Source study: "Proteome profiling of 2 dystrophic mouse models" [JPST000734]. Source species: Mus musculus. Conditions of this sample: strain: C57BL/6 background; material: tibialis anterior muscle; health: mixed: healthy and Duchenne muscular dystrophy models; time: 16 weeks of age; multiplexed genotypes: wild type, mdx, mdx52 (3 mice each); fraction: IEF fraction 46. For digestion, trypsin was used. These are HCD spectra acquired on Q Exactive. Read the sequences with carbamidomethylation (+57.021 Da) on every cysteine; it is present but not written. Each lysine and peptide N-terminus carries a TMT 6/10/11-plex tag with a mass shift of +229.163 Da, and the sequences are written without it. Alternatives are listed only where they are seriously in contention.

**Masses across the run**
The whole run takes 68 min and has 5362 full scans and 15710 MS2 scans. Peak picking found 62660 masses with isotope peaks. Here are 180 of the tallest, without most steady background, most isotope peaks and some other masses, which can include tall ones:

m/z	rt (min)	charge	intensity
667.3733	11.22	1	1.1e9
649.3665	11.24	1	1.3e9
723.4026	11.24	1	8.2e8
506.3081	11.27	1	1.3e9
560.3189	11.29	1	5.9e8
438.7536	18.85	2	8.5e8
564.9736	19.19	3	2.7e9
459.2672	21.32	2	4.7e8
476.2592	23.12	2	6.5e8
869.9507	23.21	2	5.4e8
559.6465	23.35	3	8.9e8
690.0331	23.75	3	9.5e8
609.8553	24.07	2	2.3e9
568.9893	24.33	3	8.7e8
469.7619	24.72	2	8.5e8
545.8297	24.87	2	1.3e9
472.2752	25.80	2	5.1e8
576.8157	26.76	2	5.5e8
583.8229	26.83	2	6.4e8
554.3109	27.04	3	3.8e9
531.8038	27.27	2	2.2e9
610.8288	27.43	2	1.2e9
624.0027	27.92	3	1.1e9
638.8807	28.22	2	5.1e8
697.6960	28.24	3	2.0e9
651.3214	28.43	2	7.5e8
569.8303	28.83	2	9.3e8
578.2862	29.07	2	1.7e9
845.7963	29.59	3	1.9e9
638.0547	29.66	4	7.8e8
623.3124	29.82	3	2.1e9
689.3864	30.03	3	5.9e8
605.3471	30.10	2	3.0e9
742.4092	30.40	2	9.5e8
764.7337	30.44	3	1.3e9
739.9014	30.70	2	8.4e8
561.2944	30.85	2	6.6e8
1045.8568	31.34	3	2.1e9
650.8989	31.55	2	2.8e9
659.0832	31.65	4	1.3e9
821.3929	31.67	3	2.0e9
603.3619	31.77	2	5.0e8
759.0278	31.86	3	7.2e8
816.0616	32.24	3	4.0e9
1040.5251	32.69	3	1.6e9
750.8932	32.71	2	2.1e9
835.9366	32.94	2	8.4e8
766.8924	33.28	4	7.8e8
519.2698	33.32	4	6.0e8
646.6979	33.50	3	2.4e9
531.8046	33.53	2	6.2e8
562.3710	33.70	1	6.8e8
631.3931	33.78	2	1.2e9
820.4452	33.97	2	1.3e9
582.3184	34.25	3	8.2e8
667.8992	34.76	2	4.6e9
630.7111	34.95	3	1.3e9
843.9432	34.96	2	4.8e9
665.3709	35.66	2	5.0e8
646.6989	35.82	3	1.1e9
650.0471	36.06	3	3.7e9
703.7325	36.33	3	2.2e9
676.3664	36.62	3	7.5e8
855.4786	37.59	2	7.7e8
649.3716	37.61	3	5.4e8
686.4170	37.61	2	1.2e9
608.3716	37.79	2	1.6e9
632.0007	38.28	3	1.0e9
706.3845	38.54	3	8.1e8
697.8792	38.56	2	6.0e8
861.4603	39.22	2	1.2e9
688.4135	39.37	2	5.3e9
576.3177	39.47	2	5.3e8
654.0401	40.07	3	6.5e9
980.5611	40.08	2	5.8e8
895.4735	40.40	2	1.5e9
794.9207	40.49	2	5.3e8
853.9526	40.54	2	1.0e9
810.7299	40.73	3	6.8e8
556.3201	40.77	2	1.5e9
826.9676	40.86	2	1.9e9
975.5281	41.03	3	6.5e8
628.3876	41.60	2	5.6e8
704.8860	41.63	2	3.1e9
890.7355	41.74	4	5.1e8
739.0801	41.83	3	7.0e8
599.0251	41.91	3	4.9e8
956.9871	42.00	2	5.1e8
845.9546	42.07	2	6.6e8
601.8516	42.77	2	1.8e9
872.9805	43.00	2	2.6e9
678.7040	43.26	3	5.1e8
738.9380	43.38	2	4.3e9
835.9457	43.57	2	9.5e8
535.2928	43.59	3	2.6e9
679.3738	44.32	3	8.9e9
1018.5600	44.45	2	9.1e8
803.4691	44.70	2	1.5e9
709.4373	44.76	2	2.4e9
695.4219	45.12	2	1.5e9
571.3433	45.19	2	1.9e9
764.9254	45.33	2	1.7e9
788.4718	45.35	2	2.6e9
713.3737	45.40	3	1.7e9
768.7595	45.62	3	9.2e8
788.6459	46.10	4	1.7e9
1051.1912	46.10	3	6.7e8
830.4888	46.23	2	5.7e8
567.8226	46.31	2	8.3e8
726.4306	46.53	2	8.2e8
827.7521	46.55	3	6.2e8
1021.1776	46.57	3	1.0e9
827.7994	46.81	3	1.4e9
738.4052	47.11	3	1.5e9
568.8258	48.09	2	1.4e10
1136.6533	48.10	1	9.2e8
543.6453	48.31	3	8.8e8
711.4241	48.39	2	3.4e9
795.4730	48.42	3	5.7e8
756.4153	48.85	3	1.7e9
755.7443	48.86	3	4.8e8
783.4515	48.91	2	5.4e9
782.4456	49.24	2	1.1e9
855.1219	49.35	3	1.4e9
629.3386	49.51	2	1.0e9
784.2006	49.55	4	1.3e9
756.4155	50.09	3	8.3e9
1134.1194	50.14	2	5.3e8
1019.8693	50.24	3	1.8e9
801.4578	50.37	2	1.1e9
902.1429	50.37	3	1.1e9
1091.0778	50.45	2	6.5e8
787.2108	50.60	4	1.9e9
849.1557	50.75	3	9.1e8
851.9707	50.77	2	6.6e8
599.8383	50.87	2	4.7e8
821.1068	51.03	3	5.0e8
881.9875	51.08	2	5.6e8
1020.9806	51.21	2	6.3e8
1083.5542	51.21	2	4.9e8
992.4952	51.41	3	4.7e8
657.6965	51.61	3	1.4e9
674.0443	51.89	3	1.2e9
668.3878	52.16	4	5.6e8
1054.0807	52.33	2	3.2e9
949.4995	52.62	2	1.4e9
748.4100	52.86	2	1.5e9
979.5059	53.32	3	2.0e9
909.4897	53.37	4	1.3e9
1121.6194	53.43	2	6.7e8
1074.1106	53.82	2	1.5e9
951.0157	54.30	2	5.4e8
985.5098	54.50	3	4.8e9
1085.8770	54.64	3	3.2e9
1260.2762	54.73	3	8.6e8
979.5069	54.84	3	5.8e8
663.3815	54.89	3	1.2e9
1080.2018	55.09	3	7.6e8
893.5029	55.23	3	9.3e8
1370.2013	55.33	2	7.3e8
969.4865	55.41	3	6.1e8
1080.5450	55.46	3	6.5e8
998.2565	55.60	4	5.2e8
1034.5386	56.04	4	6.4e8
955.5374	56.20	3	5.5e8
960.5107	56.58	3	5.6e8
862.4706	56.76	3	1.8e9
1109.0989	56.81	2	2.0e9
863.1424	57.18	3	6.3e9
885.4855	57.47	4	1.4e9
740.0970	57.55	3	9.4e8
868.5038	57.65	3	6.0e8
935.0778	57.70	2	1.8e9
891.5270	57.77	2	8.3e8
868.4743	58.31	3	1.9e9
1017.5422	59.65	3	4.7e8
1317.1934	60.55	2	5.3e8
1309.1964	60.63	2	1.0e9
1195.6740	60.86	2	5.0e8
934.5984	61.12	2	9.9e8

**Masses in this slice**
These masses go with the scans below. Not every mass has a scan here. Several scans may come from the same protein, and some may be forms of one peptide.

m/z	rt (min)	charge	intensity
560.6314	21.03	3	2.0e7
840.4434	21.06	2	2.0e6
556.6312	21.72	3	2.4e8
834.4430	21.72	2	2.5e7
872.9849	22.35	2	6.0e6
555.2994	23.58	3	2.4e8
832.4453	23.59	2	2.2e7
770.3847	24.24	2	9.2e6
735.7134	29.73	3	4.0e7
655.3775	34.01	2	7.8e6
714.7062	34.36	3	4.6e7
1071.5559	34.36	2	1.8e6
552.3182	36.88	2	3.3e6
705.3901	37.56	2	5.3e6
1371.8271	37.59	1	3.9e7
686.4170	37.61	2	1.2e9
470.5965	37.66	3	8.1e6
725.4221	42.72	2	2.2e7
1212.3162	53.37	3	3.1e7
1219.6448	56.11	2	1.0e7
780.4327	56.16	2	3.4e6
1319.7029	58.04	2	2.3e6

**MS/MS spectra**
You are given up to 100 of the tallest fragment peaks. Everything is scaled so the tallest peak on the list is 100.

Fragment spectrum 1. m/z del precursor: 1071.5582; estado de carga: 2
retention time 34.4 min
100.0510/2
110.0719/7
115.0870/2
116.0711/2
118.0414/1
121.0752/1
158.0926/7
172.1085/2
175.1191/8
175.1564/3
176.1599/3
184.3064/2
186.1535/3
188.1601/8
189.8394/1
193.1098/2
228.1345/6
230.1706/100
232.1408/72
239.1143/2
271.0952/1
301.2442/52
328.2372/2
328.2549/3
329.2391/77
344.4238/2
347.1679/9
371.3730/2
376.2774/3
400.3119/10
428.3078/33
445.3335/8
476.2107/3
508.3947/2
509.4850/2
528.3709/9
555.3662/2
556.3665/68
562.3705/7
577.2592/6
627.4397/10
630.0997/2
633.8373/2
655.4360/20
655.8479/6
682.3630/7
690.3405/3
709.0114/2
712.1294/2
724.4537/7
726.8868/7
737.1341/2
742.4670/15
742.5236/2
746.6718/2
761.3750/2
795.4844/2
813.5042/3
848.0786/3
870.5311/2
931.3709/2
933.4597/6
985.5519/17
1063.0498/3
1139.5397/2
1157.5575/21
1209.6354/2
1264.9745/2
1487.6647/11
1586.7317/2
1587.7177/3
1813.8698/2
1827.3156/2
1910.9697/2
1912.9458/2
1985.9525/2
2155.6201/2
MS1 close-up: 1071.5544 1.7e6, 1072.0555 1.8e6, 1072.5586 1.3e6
Match: VVQVSAGDSHTAALTEDGR (confidence 99%)
Source protein: Regulator of chromosome condensation (Rcc1, Q8VE37)
Annotation:
imm H: 110.07
y(1)-17: 158.09
y(1): 175.12
int VQ: 228.13
tag ion: 230.17
y(2): 232.14
int HT: 239.11
a(1): 301.24
b(1): 329.24
y(3): 347.17
a(2): 400.31
b(2): 428.31
y(4): 476.21
a(3): 528.37
b(3): 556.37
y(5): 577.26
a(4): 627.44
b(4): 655.44
b(11)^2: 655.85
b(12)-18^2: 682.36
y(6): 690.34
b(5)-18: 724.45
b(13)^2: 726.89
b(5): 742.47
y(7): 761.38
b(6): 813.50
b(7): 870.53
y(9): 933.46
b(8): 985.55
parent-17^2: 1063.05
y(11)-18: 1139.54
y(11): 1157.56
b(10): 1209.64
y(15): 1487.66
y(16): 1586.73
y(18): 1813.87
b(17): 1910.97

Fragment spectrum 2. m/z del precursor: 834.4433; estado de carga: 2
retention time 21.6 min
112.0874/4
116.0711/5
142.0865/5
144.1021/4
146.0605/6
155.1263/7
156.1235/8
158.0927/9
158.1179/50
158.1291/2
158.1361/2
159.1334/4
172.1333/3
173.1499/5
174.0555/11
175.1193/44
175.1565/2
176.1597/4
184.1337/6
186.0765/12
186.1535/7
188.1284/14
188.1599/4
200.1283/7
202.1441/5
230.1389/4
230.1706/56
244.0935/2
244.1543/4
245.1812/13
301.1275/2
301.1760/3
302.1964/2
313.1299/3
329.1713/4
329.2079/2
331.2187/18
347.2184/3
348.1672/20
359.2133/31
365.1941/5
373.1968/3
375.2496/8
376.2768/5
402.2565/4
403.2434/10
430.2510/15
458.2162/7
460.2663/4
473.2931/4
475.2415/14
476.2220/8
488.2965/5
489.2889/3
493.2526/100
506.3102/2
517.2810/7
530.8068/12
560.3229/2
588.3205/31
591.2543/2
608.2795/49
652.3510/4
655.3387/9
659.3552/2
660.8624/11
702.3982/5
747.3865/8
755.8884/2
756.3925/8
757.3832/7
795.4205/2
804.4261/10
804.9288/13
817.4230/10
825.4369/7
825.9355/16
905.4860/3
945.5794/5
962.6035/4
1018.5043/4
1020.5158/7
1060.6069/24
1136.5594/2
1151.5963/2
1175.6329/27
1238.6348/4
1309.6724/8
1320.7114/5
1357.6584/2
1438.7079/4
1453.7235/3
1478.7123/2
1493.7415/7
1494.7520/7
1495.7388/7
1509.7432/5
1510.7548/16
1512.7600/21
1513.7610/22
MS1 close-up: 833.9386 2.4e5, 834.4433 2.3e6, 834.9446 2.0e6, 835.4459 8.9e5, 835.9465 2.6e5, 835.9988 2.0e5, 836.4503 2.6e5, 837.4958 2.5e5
Match: EASAKDDQW[+3.9949]R (confidence 90%)
Source protein: Myomesin-1 (Myom1, Q62234)
Annotation:
imm R-17: 112.09
y(1)-17: 158.09
y(1): 175.12
tag ion: 230.17
int DQ: 244.09
a(1): 331.22
y(2)-17: 348.17
b(1): 359.21
y(2): 365.19
a(2): 402.26
b(2): 430.25
b(5)^2: 473.29
y(3)-18: 475.24
y(3)-17: 476.22
a(3): 489.29
y(3): 493.25
b(3): 517.28
b(6)^2: 530.81
a(4): 560.32
b(4): 588.32
y(4)-17: 591.25
y(4): 608.28
b(8)^2: 652.35
y(9)^2: 655.34
int AKDD: 659.36
b(9)^2: 747.39
parent-18^2: 825.44
parent-17^2: 825.94
b(5): 945.58
b(6): 1060.61
y(7): 1151.60
b(7): 1175.63
y(8): 1238.63
y(9): 1309.67

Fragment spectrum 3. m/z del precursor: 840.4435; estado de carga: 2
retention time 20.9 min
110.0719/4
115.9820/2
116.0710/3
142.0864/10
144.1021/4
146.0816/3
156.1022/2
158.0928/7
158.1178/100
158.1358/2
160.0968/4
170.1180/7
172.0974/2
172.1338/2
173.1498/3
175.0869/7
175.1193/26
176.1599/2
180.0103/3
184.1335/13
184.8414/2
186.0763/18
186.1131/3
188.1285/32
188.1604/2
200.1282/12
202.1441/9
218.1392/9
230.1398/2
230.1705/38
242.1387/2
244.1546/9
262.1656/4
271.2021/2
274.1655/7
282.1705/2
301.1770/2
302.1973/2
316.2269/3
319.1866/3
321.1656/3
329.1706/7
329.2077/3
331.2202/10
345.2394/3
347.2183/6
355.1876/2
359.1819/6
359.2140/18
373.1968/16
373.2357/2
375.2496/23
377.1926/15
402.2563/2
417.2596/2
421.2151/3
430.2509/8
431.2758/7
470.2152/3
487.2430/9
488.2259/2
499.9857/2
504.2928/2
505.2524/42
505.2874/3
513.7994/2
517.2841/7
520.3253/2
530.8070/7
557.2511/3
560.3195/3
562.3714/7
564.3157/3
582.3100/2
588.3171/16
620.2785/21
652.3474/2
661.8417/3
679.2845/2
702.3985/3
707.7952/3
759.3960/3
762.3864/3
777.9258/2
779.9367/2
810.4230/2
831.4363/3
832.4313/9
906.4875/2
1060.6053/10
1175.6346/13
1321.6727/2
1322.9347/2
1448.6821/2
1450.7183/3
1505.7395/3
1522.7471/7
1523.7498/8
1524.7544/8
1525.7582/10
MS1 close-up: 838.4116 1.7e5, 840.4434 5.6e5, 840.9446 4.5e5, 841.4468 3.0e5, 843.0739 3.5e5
Against scan 2, this peptide measures about 12.00 Da heavier. Recurring here: that scan's b(2), b(3), b(4), b(6), b(6)^2, b(7), b(8)^2 and y(1). Moved by the same mass: that scan's y(2) to 377.19, y(3) to 505.25, y(4) to 620.28, y(9) to 1321.67.
Match: EASAKDDQW[+15.9949]R (confidence 90%)
Source protein: Myomesin-1 (Myom1, Q62234)
Annotation:
y(1)-17: 158.09
y(1): 175.12
tag ion: 230.17
a(1): 331.22
y(2)-18: 359.18
b(1): 359.21
y(2): 377.19
a(2): 402.26
b(2): 430.25
y(3)-18: 487.24
y(3)-17: 488.23
y(3): 505.25
b(3): 517.28
b(6)^2: 530.81
y(7)^2: 582.31
b(4): 588.32
y(4): 620.28
b(8)^2: 652.35
parent-18^2: 831.44
b(6): 1060.61
b(7): 1175.63
y(9): 1321.67

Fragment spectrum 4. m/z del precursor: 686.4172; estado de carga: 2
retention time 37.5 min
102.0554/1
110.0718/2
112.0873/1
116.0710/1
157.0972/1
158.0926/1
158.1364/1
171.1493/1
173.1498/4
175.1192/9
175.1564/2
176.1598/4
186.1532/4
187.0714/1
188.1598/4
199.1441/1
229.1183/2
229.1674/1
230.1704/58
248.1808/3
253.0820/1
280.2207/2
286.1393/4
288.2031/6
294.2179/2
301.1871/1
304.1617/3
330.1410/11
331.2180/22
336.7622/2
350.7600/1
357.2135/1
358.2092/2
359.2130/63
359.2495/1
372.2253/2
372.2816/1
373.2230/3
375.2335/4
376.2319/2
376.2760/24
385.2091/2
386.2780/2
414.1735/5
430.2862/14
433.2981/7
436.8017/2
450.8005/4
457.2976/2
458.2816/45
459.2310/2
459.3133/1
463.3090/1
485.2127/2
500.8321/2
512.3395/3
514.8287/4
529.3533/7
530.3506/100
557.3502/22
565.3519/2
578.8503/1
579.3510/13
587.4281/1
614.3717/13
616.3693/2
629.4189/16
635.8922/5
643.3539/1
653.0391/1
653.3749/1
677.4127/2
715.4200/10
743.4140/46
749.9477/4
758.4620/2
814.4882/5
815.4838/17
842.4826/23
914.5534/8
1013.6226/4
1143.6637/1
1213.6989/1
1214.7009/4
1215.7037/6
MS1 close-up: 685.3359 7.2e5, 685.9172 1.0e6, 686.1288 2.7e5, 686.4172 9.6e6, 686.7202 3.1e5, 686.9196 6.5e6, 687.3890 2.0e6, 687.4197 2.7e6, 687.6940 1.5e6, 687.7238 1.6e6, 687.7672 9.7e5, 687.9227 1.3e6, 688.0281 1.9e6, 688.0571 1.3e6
Match: EVVGEVPGK (confidence 99%)
Source protein: Myomesin-1 (Myom1, Q62234)
Annotation:
imm E: 102.06
int VG: 157.10
int VV-28: 171.15
int GE: 187.07
int VV: 199.14
int EV: 229.12
tag ion: 230.17
int VGE: 286.14
a(1): 331.22
b(1): 359.21
y(1)-17: 359.25
y(1): 376.28
int VVGE: 385.21
a(2): 430.29
y(2): 433.30
b(2): 458.28
y(3)-18: 512.34
a(3): 529.35
y(3): 530.35
b(3): 557.35
b(4): 614.37
y(4): 629.42
parent-18^2: 677.41
a(5): 715.42
b(5): 743.41
y(5): 758.46
a(6): 814.49
y(6): 815.48
b(6): 842.48
y(7): 914.55
y(8): 1013.62

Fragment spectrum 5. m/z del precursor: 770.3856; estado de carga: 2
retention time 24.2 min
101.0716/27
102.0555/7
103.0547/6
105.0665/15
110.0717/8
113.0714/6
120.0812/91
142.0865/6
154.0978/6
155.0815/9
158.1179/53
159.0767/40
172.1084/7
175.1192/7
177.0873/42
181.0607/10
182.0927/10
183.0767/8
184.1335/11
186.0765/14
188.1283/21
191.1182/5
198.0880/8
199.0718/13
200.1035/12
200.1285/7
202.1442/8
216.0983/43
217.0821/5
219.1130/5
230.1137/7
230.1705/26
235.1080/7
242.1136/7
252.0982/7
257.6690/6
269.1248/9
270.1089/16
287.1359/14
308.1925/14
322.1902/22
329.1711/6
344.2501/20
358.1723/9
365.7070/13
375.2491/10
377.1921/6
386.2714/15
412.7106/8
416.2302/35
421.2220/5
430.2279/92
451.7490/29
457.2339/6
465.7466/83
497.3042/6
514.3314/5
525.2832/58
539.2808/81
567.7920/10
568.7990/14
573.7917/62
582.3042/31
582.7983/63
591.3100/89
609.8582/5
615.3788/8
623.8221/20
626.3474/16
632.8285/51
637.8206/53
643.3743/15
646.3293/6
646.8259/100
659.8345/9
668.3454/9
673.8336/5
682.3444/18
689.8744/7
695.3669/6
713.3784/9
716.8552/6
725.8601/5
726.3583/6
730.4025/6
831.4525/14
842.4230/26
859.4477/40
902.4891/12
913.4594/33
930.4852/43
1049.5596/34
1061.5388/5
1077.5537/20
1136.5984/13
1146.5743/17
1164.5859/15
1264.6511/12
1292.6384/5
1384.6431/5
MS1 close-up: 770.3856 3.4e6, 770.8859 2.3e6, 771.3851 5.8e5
Match: RQESEAFSQASA (confidence 99%)
Source protein: Myomesin-1 (Myom1, Q62234)
Annotation:
imm Q: 101.07
imm E: 102.06
imm F: 120.08
y(2)-18: 159.08
int QA-28: 172.11
y(2): 177.09
int AF-28: 191.12
int SQ-18: 198.09
int ES-18: 199.07
int QA: 200.10
int SQ: 216.10
int ES: 217.08
int AF: 219.11
y(3)-18: 230.11
tag ion: 230.17
int FS: 235.11
int SQA-18: 269.12
int SQA: 287.14
y(4)-18: 358.17
b(1): 386.27
b(6)-17^2: 457.23
b(6)^2: 465.75
b(2)-17: 497.30
b(2): 514.33
b(7)^2: 539.28
b(8)-18^2: 573.79
b(8)^2: 582.80
a(3): 615.38
b(3)-17: 626.35
b(9)-18^2: 637.82
b(3): 643.37
b(9)^2: 646.83
b(10)-17^2: 673.83
b(10)^2: 682.34
b(4)-17: 713.38
b(11)-18^2: 716.86
b(11)^2: 725.86
b(11)^2 13C: 726.36
b(4): 730.40
a(5): 831.45
b(5)-17: 842.42
b(5): 859.45
a(6): 902.49
b(6)-17: 913.46
b(6): 930.49
a(7): 1049.56
b(7): 1077.55
a(8): 1136.60
b(8)-18: 1146.57
b(8): 1164.59
a(9): 1264.65
b(9): 1292.64

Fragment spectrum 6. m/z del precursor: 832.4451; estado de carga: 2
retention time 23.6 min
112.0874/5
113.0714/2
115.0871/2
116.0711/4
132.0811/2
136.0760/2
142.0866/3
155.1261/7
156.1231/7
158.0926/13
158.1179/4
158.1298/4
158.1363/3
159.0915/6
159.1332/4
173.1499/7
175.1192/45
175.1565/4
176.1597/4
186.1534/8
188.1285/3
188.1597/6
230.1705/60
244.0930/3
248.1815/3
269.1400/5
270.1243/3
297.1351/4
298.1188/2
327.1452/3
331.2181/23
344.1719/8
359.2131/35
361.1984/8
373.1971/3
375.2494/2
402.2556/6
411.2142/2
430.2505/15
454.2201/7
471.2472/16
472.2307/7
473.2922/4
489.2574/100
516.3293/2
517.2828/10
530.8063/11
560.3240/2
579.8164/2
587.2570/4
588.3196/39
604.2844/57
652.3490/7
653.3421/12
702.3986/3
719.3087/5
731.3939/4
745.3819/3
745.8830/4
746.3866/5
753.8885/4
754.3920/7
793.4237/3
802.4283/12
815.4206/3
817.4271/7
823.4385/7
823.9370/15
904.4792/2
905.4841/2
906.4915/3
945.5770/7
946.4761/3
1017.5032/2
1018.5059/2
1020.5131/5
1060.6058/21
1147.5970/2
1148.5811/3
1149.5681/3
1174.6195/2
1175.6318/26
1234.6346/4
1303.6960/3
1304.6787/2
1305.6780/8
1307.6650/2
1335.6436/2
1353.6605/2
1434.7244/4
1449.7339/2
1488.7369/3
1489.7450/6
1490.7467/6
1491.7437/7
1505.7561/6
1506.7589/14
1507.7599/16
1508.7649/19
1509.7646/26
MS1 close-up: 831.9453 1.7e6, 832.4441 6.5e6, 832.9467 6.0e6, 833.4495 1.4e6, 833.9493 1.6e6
Relative to scan 2, the neutral mass is about 4.00 Da lighter. Recurring here: scan 2's b(4), b(5), b(5)^2, b(6), b(6)^2, b(7), b(8)^2 and y(1). Moved by the same mass, divided by the ion's charge: that scan's b(9)^2 to 745.38, y(2) to 361.20, y(3) to 489.26, y(4) to 604.28, y(7) to 1147.60.
Match: EASAKDDQWR (confidence 99%)
Source protein: Myomesin-1 (Myom1, Q62234)
Annotation:
imm R-17: 112.09
y(1)-17: 158.09
imm W: 159.09
y(1): 175.12
tag ion: 230.17
int DQ: 244.09
a(1): 331.22
y(2)-17: 344.17
b(1): 359.21
y(2): 361.20
a(2): 402.26
b(2): 430.25
y(3)-18: 471.25
y(3)-17: 472.23
b(5)^2: 473.29
y(3): 489.26
b(3): 517.28
b(6)^2: 530.81
a(4): 560.32
y(4)-17: 587.26
b(4): 588.32
y(4): 604.28
b(8)^2: 652.35
y(9)^2: 653.34
y(5): 719.31
b(9)^2: 745.38
b(9)^2 13C: 745.88
b(9)^2 13C2: 746.39
parent-18^2: 823.44
parent-17^2: 823.94
b(5): 945.58
b(6): 1060.61
y(7): 1147.60
b(7): 1175.63
y(8): 1234.63
b(8): 1303.70
y(9): 1305.68

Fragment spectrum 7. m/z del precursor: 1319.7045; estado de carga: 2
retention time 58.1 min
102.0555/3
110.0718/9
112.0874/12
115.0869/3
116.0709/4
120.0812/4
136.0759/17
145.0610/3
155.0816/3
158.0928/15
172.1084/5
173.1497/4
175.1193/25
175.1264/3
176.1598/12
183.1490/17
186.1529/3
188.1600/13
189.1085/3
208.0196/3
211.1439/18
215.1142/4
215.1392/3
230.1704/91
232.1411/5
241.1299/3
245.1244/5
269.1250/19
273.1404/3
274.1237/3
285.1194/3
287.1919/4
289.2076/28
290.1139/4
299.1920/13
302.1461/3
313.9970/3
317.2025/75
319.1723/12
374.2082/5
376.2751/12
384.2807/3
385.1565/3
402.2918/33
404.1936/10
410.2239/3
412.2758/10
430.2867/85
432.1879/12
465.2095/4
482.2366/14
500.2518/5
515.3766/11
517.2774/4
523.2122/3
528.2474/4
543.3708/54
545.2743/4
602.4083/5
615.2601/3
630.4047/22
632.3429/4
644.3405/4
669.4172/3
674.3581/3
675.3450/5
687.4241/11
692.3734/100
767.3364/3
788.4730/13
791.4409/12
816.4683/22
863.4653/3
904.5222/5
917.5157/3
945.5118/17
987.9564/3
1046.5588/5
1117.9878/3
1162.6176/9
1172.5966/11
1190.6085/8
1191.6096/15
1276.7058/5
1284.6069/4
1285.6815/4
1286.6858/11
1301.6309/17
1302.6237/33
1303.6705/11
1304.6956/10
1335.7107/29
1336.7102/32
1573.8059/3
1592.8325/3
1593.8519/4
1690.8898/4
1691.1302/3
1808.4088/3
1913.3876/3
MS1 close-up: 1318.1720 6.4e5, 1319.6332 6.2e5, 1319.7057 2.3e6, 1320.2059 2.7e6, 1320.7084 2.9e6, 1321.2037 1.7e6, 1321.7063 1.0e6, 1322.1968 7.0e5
Match: SLLSGEETGSLPGNYLVPIYSGR (confidence 99%)
Source protein: Myomesin-1 (Myom1, Q62234)
Annotation:
imm E: 102.06
imm R-17: 112.09
imm Y: 136.08
int SG: 145.06
int PG: 155.08
y(1)-17: 158.09
y(1): 175.12
int LP-28: 183.15
int LP: 211.14
y(2)-17: 215.11
tag ion: 230.17
y(2): 232.14
int PGN: 269.13
a(1): 289.21
y(3)-17: 302.15
b(1): 317.20
y(3): 319.17
int PIY: 374.21
a(2): 402.29
b(2)-18: 412.28
b(2): 430.29
int PGNY: 432.19
y(4)-17: 465.21
y(4): 482.24
a(3): 515.38
b(3): 543.37
int PGNYL: 545.27
a(4): 602.41
b(4): 630.40
int PGNYLV: 644.34
b(5)-18: 669.42
y(6)-18: 674.36
y(6)-17: 675.35
b(5): 687.42
y(6): 692.37
a(6): 788.47
y(7): 791.44
b(6): 816.47
y(8): 904.52
a(7): 917.52
b(7): 945.51
b(8): 1046.56
a(10): 1162.62
b(10)-18: 1172.60
b(10): 1190.61
b(11)-18: 1285.68
y(12): 1335.71
y(12) 13C: 1336.71
y(15): 1592.83

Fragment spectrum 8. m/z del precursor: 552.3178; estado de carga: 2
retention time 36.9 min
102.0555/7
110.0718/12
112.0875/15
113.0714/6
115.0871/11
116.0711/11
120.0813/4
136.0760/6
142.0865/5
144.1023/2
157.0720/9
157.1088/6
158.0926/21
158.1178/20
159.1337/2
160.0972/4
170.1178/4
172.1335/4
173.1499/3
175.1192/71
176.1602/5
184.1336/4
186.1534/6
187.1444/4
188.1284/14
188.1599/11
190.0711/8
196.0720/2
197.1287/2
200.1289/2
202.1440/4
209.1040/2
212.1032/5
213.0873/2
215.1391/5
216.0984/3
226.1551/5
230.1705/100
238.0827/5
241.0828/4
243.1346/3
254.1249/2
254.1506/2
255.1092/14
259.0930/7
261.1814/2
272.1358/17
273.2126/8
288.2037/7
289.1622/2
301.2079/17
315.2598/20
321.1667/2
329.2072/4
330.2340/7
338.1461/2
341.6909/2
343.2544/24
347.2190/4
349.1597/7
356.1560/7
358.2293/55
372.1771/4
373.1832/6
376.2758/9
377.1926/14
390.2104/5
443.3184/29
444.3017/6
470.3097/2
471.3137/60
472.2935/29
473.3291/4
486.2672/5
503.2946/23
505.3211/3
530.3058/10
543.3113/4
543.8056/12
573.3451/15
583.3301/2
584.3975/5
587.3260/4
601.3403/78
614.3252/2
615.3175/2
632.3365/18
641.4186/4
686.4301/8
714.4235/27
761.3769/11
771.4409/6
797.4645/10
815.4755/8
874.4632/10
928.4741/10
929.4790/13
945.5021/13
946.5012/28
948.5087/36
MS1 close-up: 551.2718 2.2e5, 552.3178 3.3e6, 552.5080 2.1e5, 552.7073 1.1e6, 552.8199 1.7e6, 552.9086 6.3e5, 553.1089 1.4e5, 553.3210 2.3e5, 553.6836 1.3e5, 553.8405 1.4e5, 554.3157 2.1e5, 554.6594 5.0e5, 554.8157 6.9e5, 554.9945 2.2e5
Match: LEELTNR (confidence 99%)
Source protein: Coiled-coil domain-containing protein 6 (Ccdc6, D3YZP9)
Annotation:
imm E: 102.06
imm R-17: 112.09
y(1)-18: 157.11
y(1)-17: 158.09
y(1): 175.12
tag ion: 230.17
y(2)-17: 272.14
y(2): 289.16
a(1): 315.26
b(1): 343.25
int EEL: 372.18
y(3)-17: 373.18
y(3): 390.21
a(2): 444.30
b(2): 472.29
y(4)-17: 486.27
y(4): 503.29
parent-18^2: 543.31
parent-17^2: 543.81
a(3): 573.35
b(3)-18: 583.33
b(3): 601.34
y(5)-18: 614.33
y(5): 632.34
a(4): 686.43
b(4): 714.42
y(6): 761.38
b(5)-18: 797.46
b(5): 815.48

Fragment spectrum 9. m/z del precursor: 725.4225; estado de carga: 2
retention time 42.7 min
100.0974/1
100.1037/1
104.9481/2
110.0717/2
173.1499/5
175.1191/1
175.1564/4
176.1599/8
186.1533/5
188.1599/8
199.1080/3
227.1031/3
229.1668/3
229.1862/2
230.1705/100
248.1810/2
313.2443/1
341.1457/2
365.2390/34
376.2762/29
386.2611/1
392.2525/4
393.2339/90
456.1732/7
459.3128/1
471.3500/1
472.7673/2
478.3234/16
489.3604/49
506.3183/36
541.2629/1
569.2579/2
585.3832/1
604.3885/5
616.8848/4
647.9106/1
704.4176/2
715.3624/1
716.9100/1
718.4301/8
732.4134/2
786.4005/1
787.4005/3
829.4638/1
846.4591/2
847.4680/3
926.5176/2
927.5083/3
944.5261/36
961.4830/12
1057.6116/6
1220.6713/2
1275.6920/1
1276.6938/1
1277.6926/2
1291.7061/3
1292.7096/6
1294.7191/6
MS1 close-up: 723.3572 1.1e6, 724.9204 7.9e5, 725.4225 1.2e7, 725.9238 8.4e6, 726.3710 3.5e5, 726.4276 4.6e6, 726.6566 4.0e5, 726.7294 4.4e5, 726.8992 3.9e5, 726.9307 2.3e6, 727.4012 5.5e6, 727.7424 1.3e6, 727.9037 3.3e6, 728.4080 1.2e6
Match: YLPENDLK (confidence 99%)
Source protein: Serine/threonine-protein phosphatase 6 catalytic subunit (Ppp6c, Q9CQR6)
Annotation:
int PE-28: 199.11
int PE: 227.10
tag ion: 230.17
int PEN: 341.15
a(1): 365.24
y(1): 376.28
b(1): 393.23
int PEND: 456.17
y(2)-18: 471.35
y(6)^2: 472.77
a(2): 478.32
y(2): 489.36
b(2): 506.32
int PENDL: 569.26
y(3): 604.39
a(4): 704.42
parent-17^2: 716.91
y(4): 718.43
b(4): 732.41
y(5)-18: 829.46
b(5): 846.46
y(5): 847.47
y(6)-18: 926.52
y(6)-17: 927.51
y(6): 944.53
b(6): 961.48
y(7): 1057.61

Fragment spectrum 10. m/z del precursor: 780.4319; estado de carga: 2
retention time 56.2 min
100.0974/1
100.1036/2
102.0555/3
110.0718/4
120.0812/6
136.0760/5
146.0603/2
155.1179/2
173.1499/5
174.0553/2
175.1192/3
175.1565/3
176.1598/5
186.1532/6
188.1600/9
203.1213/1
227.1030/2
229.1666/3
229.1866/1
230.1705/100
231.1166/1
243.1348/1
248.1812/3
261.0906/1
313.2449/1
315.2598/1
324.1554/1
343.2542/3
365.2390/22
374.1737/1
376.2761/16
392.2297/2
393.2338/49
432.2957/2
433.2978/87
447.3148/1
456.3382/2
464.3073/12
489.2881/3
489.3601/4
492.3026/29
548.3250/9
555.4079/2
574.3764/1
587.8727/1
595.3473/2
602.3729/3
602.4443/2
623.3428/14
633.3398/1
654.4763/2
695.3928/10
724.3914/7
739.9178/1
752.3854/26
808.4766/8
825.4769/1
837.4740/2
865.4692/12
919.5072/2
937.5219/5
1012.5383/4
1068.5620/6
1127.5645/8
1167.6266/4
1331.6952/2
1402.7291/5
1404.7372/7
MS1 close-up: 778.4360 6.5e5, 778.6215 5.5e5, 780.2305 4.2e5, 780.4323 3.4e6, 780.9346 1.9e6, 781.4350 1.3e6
Match: YVMELFDGK (confidence 99%)
Source protein: Myomesin-1 (Myom1, Q62234)
Annotation:
imm E: 102.06
imm F: 120.08
imm Y: 136.08
int VM-28: 203.12
tag ion: 230.17
int VM: 231.12
int EL: 243.13
int ME: 261.09
a(1): 365.24
int MEL: 374.17
y(1): 376.28
b(1): 393.23
y(2): 433.30
a(2): 464.31
b(2): 492.30
y(3): 548.33
a(3): 595.35
b(3): 623.34
y(4): 695.39
a(4): 724.39
b(4): 752.39
y(5): 808.48
a(5): 837.47
b(5): 865.47
y(6)-18: 919.51
y(6): 937.52
b(6): 1012.54
y(7): 1068.56
b(7): 1127.56
y(8): 1167.63

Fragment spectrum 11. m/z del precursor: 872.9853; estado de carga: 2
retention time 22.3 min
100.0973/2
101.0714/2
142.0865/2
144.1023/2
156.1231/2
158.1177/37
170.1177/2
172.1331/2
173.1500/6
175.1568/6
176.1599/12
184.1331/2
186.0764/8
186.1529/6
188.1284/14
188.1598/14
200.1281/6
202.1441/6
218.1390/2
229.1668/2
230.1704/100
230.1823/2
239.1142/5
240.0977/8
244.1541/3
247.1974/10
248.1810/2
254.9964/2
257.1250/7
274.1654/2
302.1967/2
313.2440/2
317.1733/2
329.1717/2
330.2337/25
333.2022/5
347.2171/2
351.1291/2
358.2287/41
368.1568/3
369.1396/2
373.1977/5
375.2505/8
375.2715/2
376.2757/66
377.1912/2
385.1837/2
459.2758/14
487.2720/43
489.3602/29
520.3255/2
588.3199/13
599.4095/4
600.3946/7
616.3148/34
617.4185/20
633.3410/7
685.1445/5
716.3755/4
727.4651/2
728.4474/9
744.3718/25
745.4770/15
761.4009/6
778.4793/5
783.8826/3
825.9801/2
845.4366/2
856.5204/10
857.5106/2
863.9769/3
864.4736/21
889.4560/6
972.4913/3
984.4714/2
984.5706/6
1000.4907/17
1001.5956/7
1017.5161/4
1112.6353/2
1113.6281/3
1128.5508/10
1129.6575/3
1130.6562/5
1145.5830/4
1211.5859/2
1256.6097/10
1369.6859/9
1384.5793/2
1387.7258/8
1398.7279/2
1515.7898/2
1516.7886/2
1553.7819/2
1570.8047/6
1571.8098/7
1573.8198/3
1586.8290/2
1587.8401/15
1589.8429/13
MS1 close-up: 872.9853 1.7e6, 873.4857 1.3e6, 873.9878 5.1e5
Match: QEEQQQQQLK (confidence 99%)
Source protein: Leiomodin-3 (Lmod3, E9QA62)
Annotation:
imm Q: 101.07
tag ion: 230.17
int QQ: 257.13
a(1): 330.23
b(1): 358.23
y(1): 376.28
int QQQ: 385.18
a(2): 459.28
b(2): 487.27
y(2): 489.36
a(3): 588.32
y(3)-18: 599.41
y(3)-17: 600.39
b(3): 616.31
y(3): 617.42
a(4): 716.38
y(4)-18: 727.47
y(4)-17: 728.45
b(4): 744.37
y(4): 745.48
parent-18^2: 863.98
parent-17^2: 864.47
a(6): 972.49
y(6)-17: 984.57
b(6): 1000.49
y(6): 1001.60
y(7)-17: 1112.64
b(7): 1128.55
y(7): 1129.66
b(8): 1256.61
b(9): 1369.69

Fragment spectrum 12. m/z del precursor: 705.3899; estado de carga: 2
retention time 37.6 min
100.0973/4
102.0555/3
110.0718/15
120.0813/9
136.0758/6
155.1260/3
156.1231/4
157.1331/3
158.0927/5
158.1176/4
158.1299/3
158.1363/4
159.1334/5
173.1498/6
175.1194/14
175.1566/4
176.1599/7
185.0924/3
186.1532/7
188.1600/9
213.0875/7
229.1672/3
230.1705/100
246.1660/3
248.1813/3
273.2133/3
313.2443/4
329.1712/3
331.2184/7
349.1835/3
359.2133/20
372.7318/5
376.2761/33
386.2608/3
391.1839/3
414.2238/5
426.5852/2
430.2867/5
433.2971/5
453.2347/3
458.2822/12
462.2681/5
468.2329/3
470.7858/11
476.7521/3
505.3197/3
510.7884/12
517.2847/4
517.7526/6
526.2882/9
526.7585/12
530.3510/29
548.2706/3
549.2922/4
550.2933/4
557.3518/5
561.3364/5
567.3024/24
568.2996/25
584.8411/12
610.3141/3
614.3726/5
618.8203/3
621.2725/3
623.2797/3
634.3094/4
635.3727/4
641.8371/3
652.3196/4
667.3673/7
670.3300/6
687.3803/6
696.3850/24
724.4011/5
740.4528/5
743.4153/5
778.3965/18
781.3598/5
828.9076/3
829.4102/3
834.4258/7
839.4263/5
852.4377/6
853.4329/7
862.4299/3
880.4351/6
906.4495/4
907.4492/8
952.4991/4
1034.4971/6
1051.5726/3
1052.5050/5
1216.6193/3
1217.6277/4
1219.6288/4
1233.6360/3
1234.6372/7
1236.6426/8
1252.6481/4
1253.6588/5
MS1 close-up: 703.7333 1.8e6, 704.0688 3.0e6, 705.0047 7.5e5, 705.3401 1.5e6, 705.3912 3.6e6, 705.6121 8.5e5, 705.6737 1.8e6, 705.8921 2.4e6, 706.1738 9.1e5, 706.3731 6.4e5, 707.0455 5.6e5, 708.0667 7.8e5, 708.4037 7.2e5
Relative to scan 4, the neutral mass is about 37.95 Da heavier. Recurring here: scan 4's b(1), b(2), b(3), b(4), y(1), y(2) and y(3). Shifted by that mass: that scan's b(5) to 781.36, b(6) to 880.44, y(6) to 853.43, y(7) to 952.50, y(8) to 1051.57.
Match: EVVGEVPGK, carrying a calcium ion in place of two protons (+37.947 Da) at an undetermined site (confidence 90%)
Source protein: Myomesin-1 (Myom1, Q62234)
Annotation:
imm E: 102.06
tag ion: 230.17
a(1): 331.22
b(1): 359.21
y(1): 376.28
a(2): 430.29
y(2): 433.30
b(2): 458.28
y(7)^2: 476.75
y(8)-18^2: 517.28
y(8)^2: 526.29
y(3): 530.35
b(3): 557.35
b(4): 614.37
parent-18^2: 696.39
y(5)-18: 778.40
b(5): 781.36
a(6): 852.44
y(6): 853.43
b(6)-18: 862.43
b(6): 880.44
y(7): 952.50
b(8): 1034.50
y(8): 1051.57

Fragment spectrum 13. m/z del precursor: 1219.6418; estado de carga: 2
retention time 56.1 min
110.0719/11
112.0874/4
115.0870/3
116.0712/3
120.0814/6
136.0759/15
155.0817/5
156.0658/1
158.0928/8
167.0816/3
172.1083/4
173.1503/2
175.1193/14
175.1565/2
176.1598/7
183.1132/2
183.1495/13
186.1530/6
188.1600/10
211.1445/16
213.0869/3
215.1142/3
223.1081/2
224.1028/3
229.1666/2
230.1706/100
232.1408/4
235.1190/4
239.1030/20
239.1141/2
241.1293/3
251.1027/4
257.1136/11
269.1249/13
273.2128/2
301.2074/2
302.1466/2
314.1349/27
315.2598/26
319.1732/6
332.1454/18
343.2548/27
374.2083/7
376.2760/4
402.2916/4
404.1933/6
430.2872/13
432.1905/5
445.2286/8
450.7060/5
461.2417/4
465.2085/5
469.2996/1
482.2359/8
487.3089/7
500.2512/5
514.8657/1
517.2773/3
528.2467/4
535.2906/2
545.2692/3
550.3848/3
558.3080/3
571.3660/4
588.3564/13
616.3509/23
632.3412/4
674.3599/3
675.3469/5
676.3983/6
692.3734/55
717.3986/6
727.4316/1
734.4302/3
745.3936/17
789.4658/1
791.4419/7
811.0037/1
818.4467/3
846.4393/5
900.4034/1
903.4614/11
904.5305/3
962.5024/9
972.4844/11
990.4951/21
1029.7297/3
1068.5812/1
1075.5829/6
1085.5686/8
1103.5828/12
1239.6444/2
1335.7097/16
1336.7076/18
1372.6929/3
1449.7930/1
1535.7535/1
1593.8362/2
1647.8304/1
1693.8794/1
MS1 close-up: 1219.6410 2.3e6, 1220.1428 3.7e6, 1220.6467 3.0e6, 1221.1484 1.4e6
Relative to scan 7, the neutral mass is about 200.13 Da lighter. Recurring here: scan 7's y(1), y(2), y(3), y(4), y(6), y(7), y(8) and y(12). Shifted by that mass: scan 7's b(3) to 343.25 (b(1) here), b(4) to 430.29 (b(2) here), b(5) to 487.31 (b(3) here), b(6) to 616.35 (b(4) here), b(7) to 745.39 (b(5) here).
Match: LSGEETGSLPGNYLVPIYSGR (confidence 99%)
Source protein: Myomesin-1 (Myom1, Q62234)
Annotation:
imm R-17: 112.09
imm Y: 136.08
int PG: 155.08
y(1)-17: 158.09
y(1): 175.12
int LP-28: 183.15
int LP: 211.14
y(2)-17: 215.11
int YS-28: 223.11
tag ion: 230.17
y(2): 232.14
int YS: 251.10
int PGN: 269.12
y(3)-17: 302.15
a(1): 315.26
y(3): 319.17
b(1): 343.25
int PIY: 374.21
a(2): 402.29
b(2): 430.29
int PGNY: 432.19
int PIYS: 461.24
y(4)-17: 465.21
b(3)-18: 469.30
y(4): 482.24
b(3): 487.31
int PGNYL: 545.27
a(4): 588.36
b(4): 616.35
y(6)-18: 674.36
y(6)-17: 675.35
y(6): 692.37
a(5): 717.40
b(5): 745.39
y(7): 791.44
a(6): 818.45
b(6): 846.44
b(7): 903.46
y(8): 904.53
a(8): 962.50
b(8)-18: 972.48
b(8): 990.50
a(9): 1075.58
b(9)-18: 1085.57
b(9): 1103.58
b(11)-18: 1239.64
y(12): 1335.71
y(12) 13C: 1336.71
b(14): 1647.83
y(16): 1693.88

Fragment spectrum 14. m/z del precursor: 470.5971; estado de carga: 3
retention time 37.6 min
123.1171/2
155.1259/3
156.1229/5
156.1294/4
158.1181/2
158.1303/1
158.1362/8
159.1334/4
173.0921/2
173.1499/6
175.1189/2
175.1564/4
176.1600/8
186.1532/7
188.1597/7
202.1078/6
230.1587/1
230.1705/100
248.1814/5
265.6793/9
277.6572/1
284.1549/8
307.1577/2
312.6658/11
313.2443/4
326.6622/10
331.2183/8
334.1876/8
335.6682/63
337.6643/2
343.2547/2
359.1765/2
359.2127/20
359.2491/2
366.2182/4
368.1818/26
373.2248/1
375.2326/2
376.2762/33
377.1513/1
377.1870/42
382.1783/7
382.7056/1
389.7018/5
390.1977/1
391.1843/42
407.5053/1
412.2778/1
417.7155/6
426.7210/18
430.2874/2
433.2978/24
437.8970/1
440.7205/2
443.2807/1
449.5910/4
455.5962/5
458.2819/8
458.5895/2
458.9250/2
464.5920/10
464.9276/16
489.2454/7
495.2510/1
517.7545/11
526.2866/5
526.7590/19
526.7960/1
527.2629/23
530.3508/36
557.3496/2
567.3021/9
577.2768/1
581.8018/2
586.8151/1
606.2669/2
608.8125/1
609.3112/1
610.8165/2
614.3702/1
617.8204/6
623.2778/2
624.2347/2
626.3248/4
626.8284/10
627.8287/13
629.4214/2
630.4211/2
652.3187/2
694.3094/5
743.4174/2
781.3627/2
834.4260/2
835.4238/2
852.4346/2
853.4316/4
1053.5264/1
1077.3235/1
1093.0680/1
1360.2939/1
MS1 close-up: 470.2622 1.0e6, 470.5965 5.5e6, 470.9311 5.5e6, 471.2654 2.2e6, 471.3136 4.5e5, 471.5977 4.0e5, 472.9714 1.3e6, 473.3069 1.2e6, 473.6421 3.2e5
The same neutral mass as scan 12, at another charge and at about the same time. Recurring here: that scan's b(3), b(4), b(5), y(1), y(2), y(3), y(6) and y(8)^2.
Match: EVVGEVPGK plus a calcium ion in place of two protons (+37.947 Da), site not determined (confidence 90%)
Source protein: Myomesin-1 (Myom1, Q62234)
Annotation:
tag ion: 230.17
y(3)^2: 265.68
a(1): 331.22
b(1): 359.21
y(1)-17: 359.25
y(1): 376.28
y(5)-18^2: 389.70
y(5)-17^2: 390.20
a(2): 430.29
y(2): 433.30
b(2): 458.28
parent-18^3: 464.59
parent-18^3 13C: 464.93
y(8)^2: 526.29
y(3): 530.35
b(3): 557.35
b(4): 614.37
y(4): 629.42
b(5): 781.36
y(6)-18: 835.42
y(6): 853.43

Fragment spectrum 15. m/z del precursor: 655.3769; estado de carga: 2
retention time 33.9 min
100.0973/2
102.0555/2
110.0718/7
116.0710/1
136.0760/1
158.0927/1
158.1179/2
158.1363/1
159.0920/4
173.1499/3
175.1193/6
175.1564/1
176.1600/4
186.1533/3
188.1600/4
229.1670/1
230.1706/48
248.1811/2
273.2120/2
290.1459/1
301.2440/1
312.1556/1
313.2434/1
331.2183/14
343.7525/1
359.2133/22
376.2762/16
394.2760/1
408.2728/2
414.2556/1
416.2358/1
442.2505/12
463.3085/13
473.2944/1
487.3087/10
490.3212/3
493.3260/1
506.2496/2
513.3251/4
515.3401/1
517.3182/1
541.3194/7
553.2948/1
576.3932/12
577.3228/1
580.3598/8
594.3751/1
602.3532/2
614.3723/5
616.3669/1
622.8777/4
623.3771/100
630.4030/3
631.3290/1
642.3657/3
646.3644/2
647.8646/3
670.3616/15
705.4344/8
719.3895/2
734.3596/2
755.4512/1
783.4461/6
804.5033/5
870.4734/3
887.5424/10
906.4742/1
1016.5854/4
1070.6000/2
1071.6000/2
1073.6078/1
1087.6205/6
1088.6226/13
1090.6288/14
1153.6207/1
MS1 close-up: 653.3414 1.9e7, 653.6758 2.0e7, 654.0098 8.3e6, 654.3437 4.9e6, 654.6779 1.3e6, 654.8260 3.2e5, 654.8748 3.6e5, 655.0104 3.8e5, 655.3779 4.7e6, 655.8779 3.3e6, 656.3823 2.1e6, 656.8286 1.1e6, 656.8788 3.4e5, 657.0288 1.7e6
Match: EM[+15.9949]VELSK (confidence 99%)
Source protein: Vacuolar protein-sorting-associated protein 36 (Vps36, Q91XD6)
Annotation:
imm E: 102.06
tag ion: 230.17
a(1): 331.22
b(1): 359.21
y(1): 376.28
b(2)-64: 442.25
y(2): 463.31
b(2): 506.25
b(3)-64: 541.32
y(3): 576.39
a(3): 577.32
parent-64^2: 623.38
b(4)-64: 670.36
y(4): 705.43
b(4): 734.36
b(5)-64: 783.45
y(5): 804.50
b(6)-64: 870.47
y(6)-64: 887.54

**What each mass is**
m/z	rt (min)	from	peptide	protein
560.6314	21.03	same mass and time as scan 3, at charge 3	EASAKDDQW[+15.9949]R	Myom1
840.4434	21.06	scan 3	EASAKDDQW[+15.9949]R	Myom1
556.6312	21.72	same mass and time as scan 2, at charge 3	EASAKDDQW[+3.9949]R	Myom1
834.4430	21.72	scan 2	EASAKDDQW[+3.9949]R	Myom1
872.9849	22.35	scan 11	QEEQQQQQLK	Lmod3
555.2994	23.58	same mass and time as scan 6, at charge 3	EASAKDDQWR	Myom1
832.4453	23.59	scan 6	EASAKDDQWR	Myom1
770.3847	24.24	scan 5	RQESEAFSQASA	Myom1
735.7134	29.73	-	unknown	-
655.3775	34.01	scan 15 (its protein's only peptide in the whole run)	EM[+15.9949]VELSK	Vps36 (rests on one peptide)
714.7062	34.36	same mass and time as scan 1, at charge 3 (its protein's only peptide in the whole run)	VVQVSAGDSHTAALTEDGR	Rcc1 (rests on one peptide)
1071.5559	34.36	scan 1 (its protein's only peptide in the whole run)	VVQVSAGDSHTAALTEDGR	Rcc1 (rests on one peptide)
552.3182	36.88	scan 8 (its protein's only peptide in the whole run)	LEELTNR	Ccdc6 (rests on one peptide)
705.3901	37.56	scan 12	EVVGEVPGK with a calcium ion in place of two protons (+37.947 Da); the site is not settled	Myom1
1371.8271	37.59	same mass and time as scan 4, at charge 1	EVVGEVPGK	Myom1
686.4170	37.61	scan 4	EVVGEVPGK	Myom1
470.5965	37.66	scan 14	EVVGEVPGK with a calcium ion in place of two protons (+37.947 Da); the site is not settled	Myom1
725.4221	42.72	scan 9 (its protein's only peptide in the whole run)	YLPENDLK	Ppp6c (rests on one peptide)
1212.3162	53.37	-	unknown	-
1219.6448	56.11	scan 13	LSGEETGSLPGNYLVPIYSGR	Myom1
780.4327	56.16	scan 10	YVMELFDGK	Myom1
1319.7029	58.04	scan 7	SLLSGEETGSLPGNYLVPIYSGR	Myom1

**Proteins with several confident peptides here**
- Scans 2, 3, 4, 5, 6, 7, 10, 12, 13 and 14: 6 peptides of Myomesin-1 (Myom1, Q62234). These scans cover residues 55-66, 133-155, 956-964, 1061-1070 and 1511-1519 of its 1667 residues.